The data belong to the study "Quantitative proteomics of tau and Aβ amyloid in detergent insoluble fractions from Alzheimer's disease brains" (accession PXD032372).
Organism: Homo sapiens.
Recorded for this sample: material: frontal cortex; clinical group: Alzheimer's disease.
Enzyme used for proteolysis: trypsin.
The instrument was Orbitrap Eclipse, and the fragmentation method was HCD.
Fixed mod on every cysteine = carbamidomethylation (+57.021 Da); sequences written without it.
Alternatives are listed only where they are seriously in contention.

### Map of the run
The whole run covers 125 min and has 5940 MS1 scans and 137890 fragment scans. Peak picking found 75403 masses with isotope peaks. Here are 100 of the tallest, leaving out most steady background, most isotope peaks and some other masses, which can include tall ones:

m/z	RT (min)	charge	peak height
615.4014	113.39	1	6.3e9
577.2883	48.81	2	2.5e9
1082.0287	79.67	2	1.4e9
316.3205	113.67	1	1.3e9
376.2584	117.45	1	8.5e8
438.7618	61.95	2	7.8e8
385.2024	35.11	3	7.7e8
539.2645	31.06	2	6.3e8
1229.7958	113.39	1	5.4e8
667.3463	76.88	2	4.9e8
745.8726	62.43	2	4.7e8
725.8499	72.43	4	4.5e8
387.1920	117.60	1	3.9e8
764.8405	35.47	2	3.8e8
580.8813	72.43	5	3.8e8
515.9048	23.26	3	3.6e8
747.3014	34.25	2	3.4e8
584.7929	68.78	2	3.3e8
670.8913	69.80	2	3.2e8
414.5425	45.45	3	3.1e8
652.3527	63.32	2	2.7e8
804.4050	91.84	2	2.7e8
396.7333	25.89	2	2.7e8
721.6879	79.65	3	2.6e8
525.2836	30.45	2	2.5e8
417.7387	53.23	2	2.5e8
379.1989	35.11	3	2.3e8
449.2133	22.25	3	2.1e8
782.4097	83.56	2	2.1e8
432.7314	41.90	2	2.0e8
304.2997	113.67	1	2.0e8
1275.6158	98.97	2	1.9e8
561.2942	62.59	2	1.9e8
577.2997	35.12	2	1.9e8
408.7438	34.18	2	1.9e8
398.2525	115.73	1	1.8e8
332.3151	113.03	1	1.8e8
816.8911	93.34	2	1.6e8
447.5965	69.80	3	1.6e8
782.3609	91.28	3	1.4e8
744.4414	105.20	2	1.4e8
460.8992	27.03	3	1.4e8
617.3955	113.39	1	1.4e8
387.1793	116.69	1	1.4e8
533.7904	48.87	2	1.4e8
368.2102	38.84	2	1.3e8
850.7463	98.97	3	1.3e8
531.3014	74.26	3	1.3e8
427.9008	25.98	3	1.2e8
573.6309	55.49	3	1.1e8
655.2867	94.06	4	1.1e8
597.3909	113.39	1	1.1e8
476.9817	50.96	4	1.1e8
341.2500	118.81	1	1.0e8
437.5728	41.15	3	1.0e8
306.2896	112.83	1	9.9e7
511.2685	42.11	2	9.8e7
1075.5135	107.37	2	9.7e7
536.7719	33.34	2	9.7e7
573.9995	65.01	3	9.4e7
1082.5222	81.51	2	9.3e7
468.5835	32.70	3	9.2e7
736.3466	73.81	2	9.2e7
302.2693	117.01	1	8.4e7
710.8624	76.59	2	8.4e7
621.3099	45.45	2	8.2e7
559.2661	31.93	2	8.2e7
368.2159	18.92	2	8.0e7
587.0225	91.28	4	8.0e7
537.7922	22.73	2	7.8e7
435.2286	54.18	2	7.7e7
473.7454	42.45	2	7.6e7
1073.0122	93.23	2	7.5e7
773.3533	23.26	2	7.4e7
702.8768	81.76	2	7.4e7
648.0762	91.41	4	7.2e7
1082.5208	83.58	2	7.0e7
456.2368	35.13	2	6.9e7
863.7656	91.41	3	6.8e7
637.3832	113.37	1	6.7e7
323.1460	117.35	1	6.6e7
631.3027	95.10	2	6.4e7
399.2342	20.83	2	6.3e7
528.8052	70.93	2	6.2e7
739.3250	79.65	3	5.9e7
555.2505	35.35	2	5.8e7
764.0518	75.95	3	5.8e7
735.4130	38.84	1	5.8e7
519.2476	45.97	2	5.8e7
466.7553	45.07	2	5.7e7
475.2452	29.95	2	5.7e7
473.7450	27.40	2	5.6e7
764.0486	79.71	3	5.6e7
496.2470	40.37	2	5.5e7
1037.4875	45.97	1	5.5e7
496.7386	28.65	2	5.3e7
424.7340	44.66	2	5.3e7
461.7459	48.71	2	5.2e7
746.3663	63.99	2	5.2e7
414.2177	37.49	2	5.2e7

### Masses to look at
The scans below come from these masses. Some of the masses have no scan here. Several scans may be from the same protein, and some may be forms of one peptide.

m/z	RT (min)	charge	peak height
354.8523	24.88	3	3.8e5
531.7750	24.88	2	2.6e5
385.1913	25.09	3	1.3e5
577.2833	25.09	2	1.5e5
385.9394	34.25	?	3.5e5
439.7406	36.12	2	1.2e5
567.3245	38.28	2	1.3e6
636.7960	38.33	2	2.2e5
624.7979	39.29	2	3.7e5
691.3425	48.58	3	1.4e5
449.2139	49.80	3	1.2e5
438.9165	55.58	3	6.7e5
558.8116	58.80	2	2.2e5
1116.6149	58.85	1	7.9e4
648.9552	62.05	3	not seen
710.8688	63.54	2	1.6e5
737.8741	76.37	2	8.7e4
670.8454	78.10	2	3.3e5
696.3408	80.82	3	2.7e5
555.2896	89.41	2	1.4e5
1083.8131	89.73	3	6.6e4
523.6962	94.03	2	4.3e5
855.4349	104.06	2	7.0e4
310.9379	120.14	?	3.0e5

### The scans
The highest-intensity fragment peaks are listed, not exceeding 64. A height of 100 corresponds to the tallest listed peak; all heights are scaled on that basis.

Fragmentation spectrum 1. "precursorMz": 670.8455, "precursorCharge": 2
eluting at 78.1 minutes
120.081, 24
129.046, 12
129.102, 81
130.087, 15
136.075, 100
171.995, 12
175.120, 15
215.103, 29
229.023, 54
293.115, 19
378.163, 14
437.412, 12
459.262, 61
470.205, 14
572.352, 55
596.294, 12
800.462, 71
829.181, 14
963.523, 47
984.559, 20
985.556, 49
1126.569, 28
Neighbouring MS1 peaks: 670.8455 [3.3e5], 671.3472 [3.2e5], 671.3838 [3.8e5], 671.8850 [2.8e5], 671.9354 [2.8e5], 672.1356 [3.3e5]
Top hit: VDYYEVLGVQR (confidence 0.99)
Source protein: DnaJ homolog subfamily B member 6 (DNAJB6, O75190)
Peak labels: 136.08 = immonium Y, 175.12 = y1, 215.10 = b2, 293.12 = int(YE), 378.16 = b3, 459.26 = y4, 572.35 = y5, 800.46 = y7, 963.52 = y8, 1126.57 = y9

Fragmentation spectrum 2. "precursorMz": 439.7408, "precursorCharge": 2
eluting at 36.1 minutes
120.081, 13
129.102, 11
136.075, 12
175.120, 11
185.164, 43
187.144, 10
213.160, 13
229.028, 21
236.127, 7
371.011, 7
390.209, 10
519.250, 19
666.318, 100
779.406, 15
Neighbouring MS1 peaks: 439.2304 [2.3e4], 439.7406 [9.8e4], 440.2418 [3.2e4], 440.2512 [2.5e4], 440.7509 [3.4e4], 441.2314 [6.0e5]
Top hit: VIFENTR (confidence 0.99)
Source protein: Rho GTPase-activating protein 39 (ARHGAP39, Q9C0H5)
Peak labels: 120.08 = immonium F, 175.12 = y1, 185.16 = a2, 213.16 = b2, 390.21 = y3, 519.25 = y4, 666.32 = y5, 779.41 = y6

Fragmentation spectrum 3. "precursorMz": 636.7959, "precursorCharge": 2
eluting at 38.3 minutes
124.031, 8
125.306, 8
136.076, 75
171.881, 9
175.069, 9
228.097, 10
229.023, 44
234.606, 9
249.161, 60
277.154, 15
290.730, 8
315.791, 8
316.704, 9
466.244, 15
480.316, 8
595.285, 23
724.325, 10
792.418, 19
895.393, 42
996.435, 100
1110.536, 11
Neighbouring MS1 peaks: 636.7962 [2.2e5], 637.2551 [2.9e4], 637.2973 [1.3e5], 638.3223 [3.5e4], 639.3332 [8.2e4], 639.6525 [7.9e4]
Top hit: YLTGNEEAYGR (confidence 0.99)
Source protein: Protein FAM171B (FAM171B, Q6P995)
Peak labels: 136.08 = immonium Y, 249.16 = a2, 277.15 = b2, 466.24 = y4, 595.29 = y5, 724.33 = y6, 895.39 = y8, 996.44 = y9

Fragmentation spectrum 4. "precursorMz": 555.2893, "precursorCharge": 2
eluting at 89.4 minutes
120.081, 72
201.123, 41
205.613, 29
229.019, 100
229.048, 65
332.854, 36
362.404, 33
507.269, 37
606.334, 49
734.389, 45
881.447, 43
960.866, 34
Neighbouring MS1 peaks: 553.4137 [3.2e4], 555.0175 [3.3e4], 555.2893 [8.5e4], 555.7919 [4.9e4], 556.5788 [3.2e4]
Top hit: DLFQVAFNR (confidence 0.99)
Source protein: Cytoplasmic dynein 1 heavy chain 1 (DYNC1H1, Q14204)
Peak labels: 120.08 = immonium F, 201.12 = a2, 507.27 = y4, 606.33 = y5, 734.39 = y6, 881.45 = y7

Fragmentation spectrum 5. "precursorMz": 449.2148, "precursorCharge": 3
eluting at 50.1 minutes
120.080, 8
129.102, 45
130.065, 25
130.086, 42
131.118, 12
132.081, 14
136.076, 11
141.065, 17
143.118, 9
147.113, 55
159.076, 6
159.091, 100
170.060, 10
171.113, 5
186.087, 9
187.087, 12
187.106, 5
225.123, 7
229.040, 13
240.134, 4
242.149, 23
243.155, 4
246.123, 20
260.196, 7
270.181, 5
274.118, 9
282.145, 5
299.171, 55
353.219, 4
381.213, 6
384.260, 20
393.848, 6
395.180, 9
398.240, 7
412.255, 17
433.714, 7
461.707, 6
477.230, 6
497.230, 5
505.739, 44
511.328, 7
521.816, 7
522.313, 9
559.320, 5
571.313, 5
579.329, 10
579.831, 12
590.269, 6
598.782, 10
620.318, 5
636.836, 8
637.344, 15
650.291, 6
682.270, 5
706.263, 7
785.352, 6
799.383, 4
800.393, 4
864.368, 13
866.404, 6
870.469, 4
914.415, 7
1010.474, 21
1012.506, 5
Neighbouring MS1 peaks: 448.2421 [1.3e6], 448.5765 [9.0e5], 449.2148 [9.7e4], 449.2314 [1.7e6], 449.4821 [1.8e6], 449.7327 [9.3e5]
Top hit: no reliable match

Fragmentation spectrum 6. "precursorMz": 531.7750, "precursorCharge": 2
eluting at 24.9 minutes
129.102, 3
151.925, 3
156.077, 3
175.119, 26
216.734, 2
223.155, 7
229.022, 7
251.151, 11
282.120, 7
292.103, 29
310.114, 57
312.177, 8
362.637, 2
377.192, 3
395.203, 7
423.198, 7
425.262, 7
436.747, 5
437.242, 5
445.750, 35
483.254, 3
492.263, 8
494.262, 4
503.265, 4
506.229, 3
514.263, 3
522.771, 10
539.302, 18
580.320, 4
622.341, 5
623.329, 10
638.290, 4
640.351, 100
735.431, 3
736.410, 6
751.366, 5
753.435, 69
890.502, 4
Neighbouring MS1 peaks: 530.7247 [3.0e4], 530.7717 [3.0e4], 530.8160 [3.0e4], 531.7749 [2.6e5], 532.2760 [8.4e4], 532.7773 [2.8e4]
Top hit: HGEVGSALHR (confidence 0.90)
Source protein: Uncharacterized protein C10orf62 (C10orf62, Q5T681)
Peak labels: 175.12 = y1, 312.18 = y2, 395.20 = a4, 423.20 = b4, 425.26 = y3, 522.77 = precursor-H2O^2+, 622.34 = y6-H2O, 623.33 = y6-NH3, 638.29 = b7, 640.35 = y6, 751.37 = b8

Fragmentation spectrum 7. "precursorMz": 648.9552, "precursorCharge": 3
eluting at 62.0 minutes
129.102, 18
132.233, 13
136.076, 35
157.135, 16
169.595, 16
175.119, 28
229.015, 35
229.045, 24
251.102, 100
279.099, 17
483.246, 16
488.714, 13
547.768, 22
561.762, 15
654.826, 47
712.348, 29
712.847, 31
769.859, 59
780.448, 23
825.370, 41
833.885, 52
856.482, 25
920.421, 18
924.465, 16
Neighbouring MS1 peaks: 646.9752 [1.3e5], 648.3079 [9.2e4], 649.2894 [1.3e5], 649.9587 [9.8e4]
Top hit: DYQDDTLELYNREDR (confidence 0.99)
Source protein: YLP motif-containing protein 1 (YLPM1, P49750)
Peak labels: 136.08 = immonium Y, 175.12 = y1, 251.10 = a2, 279.10 = b2, 483.25 = y7^2+, 547.77 = y8^2+, 654.83 = y10^2+, 712.35 = y11^2+, 712.85 = y11^2+ 13C, 769.86 = y12^2+, 825.37 = y13-NH3^2+, 833.89 = y13^2+

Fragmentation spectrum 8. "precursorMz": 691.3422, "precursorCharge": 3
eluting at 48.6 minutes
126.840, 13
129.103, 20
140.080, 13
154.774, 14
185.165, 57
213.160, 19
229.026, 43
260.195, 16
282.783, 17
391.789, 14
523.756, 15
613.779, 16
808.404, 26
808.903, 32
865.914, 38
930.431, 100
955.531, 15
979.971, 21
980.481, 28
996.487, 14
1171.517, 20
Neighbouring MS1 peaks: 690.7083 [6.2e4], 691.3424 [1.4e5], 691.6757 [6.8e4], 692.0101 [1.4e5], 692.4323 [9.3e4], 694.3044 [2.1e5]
Top hit: IVEN(+0.98)GQERVEVEEDGQLK (confidence 0.85)
Source protein: DnaJ homolog subfamily B member 6 (DNAJB6, O75190) (or a close relative)
Peak labels: 129.10 = y1-H2O, 185.17 = a2, 213.16 = b2, 260.20 = y2, 523.76 = y9^2+, 808.40 = y14^2+, 808.90 = y14^2+ 13C, 865.91 = y15^2+, 930.43 = y16^2+, 979.97 = y17^2+, 980.48 = y17^2+ 13C

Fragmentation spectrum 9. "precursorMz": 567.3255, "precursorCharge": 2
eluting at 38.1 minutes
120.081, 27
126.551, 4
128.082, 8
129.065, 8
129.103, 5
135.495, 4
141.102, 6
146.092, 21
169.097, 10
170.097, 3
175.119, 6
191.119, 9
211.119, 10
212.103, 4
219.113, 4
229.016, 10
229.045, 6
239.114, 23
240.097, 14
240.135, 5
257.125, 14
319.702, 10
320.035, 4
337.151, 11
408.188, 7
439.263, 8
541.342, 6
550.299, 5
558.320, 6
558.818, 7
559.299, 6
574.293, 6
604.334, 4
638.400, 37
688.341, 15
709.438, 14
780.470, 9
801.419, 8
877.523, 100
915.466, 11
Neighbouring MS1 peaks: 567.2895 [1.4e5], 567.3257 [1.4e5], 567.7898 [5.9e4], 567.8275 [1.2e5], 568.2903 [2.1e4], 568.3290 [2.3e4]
Top hit: QQPAAPPAVVR (confidence 0.99)
Source protein: Myelin-associated oligodendrocyte basic protein (MOBP, Q13875)
Peak labels: 141.10 = int(PA-CO), 169.10 = int(PA), 175.12 = y1, 239.11 = b2-H2O, 240.10 = b2-NH3, 240.14 = int(PAA), 257.13 = b2, 319.70 = y6^2+, 337.15 = b3-NH3, 408.19 = b4-NH3, 439.26 = y9^2+, 541.34 = y5, 558.32 = precursor-H2O^2+, 558.82 = precursor-NH3^2+, 638.40 = y6, 709.44 = y7, 780.47 = y8, 877.52 = y9
Probably co-isolated: FANLNEQAAR/2 at m/z 567.29, with 219.11 = b2, 574.29 = y5, 688.34 = y6, 801.42 = y7, 915.47 = y8

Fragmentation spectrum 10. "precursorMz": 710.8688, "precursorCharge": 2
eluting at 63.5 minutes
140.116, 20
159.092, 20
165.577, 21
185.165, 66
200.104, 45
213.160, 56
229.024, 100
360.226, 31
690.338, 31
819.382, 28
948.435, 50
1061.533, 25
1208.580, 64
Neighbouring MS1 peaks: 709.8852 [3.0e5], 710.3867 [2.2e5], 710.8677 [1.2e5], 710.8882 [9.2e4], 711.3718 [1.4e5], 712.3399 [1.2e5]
Top hit: IVFLEEASQQEK (confidence 0.90)
Source protein: Guanine deaminase (GDA, Q9Y2T3)
Peak labels: 185.17 = a2, 213.16 = b2, 360.23 = b3, 690.34 = y6, 819.38 = y7, 948.44 = y8, 1208.58 = y10

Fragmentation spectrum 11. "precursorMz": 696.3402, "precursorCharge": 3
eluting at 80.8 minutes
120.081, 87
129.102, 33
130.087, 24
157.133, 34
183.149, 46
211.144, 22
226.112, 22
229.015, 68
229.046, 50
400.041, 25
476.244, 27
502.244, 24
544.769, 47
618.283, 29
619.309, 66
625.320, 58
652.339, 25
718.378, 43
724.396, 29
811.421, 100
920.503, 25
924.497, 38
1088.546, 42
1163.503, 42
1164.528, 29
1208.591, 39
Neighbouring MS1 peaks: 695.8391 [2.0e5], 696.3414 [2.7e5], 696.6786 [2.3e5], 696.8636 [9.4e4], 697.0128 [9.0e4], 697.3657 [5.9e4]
Top hit: KDFEVVDSDQISVSDLYK (confidence 0.90)
Source protein: Dedicator of cytokinesis protein 3 (DOCK3, Q8IZD9)
Peak labels: 120.08 = immonium F, 129.10 = y1-H2O, 130.09 = y1-NH3, 619.31 = b5, 625.32 = y5, 718.38 = b6, 724.40 = y6, 811.42 = y7, 924.50 = y8

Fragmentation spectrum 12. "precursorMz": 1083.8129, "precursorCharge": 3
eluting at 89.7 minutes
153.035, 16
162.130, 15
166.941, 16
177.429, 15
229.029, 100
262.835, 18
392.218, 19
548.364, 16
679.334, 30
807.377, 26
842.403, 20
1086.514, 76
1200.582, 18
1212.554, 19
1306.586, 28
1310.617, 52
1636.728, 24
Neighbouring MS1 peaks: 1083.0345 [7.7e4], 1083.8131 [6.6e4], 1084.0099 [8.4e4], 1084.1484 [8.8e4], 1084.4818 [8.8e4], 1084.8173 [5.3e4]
Top hit: YESLHISDDVFGESGPDSGGNPFYSTSAASR (confidence 0.60)
Source protein: PiggyBac transposable element-derived protein 5 (PGBD5, Q8N414), if the peptide is right
Peak labels: 679.33 = y7, 807.38 = y16^2+, 842.40 = y8, 1086.51 = y10, 1200.58 = y11, 1306.59 = b11, 1636.73 = b15

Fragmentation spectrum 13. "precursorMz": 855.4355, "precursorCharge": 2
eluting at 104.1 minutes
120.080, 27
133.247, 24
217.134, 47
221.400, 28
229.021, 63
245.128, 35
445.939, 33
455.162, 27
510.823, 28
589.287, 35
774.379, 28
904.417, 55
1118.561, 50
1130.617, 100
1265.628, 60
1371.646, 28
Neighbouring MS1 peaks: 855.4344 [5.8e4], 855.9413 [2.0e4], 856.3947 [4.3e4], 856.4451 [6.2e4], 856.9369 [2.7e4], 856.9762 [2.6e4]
Top hit: LSPFFTLDLSPTEDK (confidence 0.90)
Source protein: Rho GTPase-activating protein 32 (ARHGAP32, A7KAX9)
Peak labels: 120.08 = immonium F, 589.29 = y5, 904.42 = y8, 1118.56 = y10, 1265.63 = y11

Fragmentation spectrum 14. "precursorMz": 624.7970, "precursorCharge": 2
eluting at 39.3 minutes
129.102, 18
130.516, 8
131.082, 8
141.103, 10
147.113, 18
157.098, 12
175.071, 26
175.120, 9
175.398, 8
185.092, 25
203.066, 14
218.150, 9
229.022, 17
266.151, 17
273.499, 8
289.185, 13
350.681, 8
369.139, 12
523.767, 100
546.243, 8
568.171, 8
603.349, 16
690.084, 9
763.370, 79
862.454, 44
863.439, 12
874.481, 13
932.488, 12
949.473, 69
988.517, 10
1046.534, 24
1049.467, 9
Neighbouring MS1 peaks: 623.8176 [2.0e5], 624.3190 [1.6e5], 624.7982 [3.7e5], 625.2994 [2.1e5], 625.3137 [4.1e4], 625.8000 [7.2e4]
Top hit: DSPSVCSNLAAK (confidence 0.99)
Source protein: Zinc finger CCCH domain-containing protein 7B (ZC3H7B, Q9UGR2)
Peak labels: 129.10 = y1-H2O, 147.11 = y1, 157.10 = int(SP-CO), 175.07 = a2, 185.09 = int(SP), 203.07 = b2, 218.15 = y2, 289.19 = y3, 369.14 = b4-H2O, 523.77 = y10^2+, 603.35 = y6, 763.37 = y7, 862.45 = y8, 949.47 = y9, 1046.53 = y10

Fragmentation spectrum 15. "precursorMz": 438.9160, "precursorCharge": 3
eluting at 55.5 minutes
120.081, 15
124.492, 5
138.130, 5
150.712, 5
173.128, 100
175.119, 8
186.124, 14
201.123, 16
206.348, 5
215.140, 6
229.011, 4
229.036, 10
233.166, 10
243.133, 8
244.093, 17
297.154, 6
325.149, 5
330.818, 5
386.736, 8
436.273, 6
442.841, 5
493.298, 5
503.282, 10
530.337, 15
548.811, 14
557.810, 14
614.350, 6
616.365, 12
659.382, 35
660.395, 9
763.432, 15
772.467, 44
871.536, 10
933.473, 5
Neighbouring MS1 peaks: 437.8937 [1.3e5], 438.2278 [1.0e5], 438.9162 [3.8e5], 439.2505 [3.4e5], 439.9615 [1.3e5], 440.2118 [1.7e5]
Top hit: SLENVLEINKR (confidence 0.99)
Source protein: Disks large homolog 4 (DLG4, P78352)
Peak labels: 173.13 = a2, 175.12 = y1, 201.12 = b2, 215.14 = int(LE-CO), 243.13 = int(LE), 244.09 = int(EN), 386.74 = y6^2+, 436.27 = y7^2+, 493.30 = y8^2+, 530.34 = y4, 548.81 = y9-H2O^2+, 557.81 = y9^2+, 614.35 = y10^2+, 659.38 = y5, 772.47 = y6, 871.54 = y7

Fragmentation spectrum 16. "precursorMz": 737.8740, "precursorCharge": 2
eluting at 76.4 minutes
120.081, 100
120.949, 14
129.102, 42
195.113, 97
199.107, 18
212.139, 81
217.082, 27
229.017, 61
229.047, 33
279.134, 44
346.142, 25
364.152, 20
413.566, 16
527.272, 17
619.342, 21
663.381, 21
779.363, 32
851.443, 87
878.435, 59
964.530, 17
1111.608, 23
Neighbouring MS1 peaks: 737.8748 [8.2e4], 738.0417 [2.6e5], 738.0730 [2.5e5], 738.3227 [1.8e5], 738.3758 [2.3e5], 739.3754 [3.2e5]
Top hit: ESFFISTQLSSTK (confidence 0.90)
Source protein: Dedicator of cytokinesis protein 3 (DOCK3, Q8IZD9)
Peak labels: 120.08 = immonium F, 129.10 = y1-H2O, 217.08 = b2, 346.14 = b3-H2O, 364.15 = b3, 851.44 = y8, 964.53 = y9, 1111.61 = y10

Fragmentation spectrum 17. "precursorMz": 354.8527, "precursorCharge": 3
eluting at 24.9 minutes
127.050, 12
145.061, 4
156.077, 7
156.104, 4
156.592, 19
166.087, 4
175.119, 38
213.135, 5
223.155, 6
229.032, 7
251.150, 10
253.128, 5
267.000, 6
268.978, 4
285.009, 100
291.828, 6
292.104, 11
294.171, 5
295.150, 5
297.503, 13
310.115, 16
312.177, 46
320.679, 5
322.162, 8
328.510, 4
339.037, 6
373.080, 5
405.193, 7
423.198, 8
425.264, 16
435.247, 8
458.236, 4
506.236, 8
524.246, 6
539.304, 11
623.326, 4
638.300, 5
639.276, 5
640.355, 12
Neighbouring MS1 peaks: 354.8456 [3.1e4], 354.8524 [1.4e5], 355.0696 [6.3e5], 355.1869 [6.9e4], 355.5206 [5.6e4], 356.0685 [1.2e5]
Same neutral mass as scan 6, in a different charge state and at about the same time. Shared peaks include that scan's b4, b7, y1, y2, y3 and y6.
Top hit: HGEVGSALHR (confidence 0.90)
Source protein: Uncharacterized protein C10orf62 (C10orf62, Q5T681)
Peak labels: 156.59 = y2^2+, 175.12 = y1, 213.14 = y3^2+, 295.15 = y2-NH3, 312.18 = y2, 320.68 = y6^2+, 405.19 = b4-H2O, 423.20 = b4, 425.26 = y3, 623.33 = y6-NH3, 638.30 = b7, 640.36 = y6

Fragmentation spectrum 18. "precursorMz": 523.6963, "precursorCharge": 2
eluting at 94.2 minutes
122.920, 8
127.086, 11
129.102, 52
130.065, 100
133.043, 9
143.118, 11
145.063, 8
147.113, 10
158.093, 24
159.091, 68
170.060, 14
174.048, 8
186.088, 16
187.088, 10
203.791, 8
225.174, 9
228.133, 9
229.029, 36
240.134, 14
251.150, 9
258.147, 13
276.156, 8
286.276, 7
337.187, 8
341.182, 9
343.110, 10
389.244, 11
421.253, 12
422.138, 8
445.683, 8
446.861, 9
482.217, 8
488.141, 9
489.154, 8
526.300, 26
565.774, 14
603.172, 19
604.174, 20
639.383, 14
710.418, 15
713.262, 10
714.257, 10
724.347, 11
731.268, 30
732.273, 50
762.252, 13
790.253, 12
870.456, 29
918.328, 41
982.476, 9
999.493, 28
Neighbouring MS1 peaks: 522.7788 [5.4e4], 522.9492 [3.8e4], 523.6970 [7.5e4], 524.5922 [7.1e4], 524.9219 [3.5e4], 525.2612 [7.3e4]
Top hit: unassigned

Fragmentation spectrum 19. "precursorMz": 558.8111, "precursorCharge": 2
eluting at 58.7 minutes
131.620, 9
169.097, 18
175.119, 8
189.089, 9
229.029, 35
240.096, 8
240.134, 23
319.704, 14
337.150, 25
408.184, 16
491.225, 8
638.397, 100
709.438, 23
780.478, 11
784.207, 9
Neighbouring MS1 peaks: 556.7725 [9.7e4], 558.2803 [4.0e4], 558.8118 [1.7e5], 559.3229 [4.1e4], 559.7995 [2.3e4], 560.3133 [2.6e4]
Against scan 9, the neutral mass is about 17.03 Da lighter. The peaks in common include scan 9's y1, y6, y6^2+, y7 and y8. Shifted by that mass: scan 9's b2 to 240.10.
Top hit: (-17.03)-QQPAAPPAVVR (confidence 0.99)
Source protein: Myelin-associated oligodendrocyte basic protein (MOBP, Q13875)
Peak labels: 169.10 = int(PA), 175.12 = y1, 240.10 = b2, 240.13 = int(PAA), 319.70 = y6^2+, 337.15 = b3, 408.18 = b4, 638.40 = y6, 709.44 = y7, 780.48 = y8

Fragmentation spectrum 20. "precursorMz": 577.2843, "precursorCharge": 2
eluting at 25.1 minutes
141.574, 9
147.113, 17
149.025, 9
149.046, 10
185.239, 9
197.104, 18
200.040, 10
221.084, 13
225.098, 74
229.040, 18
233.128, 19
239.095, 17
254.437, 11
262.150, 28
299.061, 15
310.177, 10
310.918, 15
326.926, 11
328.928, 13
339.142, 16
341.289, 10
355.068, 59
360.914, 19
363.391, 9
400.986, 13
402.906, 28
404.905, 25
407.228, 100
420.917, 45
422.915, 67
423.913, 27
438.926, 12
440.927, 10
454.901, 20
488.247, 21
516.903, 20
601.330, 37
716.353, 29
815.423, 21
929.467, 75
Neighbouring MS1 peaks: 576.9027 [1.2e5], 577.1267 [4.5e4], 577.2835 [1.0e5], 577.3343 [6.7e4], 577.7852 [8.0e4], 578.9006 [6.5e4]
Top hit: SHNVDLPESR (confidence 0.99)
Source protein: Rho GTPase-activating protein 39 (ARHGAP39, Q9C0H5)
Peak labels: 197.10 = a2, 225.10 = b2, 262.15 = y2, 339.14 = b3, 488.25 = y4, 601.33 = y5, 716.35 = y6, 815.42 = y7, 929.47 = y8

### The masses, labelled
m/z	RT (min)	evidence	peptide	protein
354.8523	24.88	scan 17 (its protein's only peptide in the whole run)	HGEVGSALHR	C10orf62 (rests on one peptide)
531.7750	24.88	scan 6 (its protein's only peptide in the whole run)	HGEVGSALHR	C10orf62 (rests on one peptide)
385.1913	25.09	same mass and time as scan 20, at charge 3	SHNVDLPESR	ARHGAP39
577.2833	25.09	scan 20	SHNVDLPESR	ARHGAP39
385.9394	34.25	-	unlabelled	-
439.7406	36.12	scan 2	VIFENTR	ARHGAP39
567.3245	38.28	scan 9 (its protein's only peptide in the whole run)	QQPAAPPAVVR	MOBP (rests on one peptide)
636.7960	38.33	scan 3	YLTGNEEAYGR	FAM171B
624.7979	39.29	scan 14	DSPSVCSNLAAK	ZC3H7B
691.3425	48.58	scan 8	IVEN(+0.98)GQERVEVEEDGQLK	DNAJB6 (or a close relative)
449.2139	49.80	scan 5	unlabelled	-
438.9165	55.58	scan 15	SLENVLEINKR	DLG4
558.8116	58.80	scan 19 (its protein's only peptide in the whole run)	(-17.03)-QQPAAPPAVVR	MOBP (rests on one peptide)
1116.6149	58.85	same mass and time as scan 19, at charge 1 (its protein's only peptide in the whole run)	(-17.03)-QQPAAPPAVVR	MOBP (rests on one peptide)
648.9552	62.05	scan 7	DYQDDTLELYNREDR	YLPM1
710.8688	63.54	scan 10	IVFLEEASQQEK	GDA
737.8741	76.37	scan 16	ESFFISTQLSSTK	DOCK3
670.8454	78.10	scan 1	VDYYEVLGVQR	DNAJB6
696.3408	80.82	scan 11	KDFEVVDSDQISVSDLYK	DOCK3
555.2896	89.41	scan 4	DLFQVAFNR	DYNC1H1
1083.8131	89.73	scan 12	YESLHISDDVFGESGPDSGGNPFYSTSAASR (uncertain)	PGBD5, if the peptide is right
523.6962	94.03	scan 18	unlabelled	-
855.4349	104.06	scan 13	LSPFFTLDLSPTEDK	ARHGAP32
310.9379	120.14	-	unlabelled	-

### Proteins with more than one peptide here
- Scans 1 and 8: 2 peptides of DnaJ homolog subfamily B member 6 (DNAJB6, O75190). These scans cover residues 2-12 and 208-225 of its 326 residues. 1 of the peptides could also come from a close relative.
- Scans 2 and 20: 2 peptides of Rho GTPase-activating protein 39 (ARHGAP39, Q9C0H5). These scans cover residues 11-20 and 1055-1061 of its 1083 residues.
- Scans 11 and 16: 2 peptides of Dedicator of cytokinesis protein 3 (DOCK3, Q8IZD9). These scans cover residues 165-182 and 590-602 of its 2030 residues.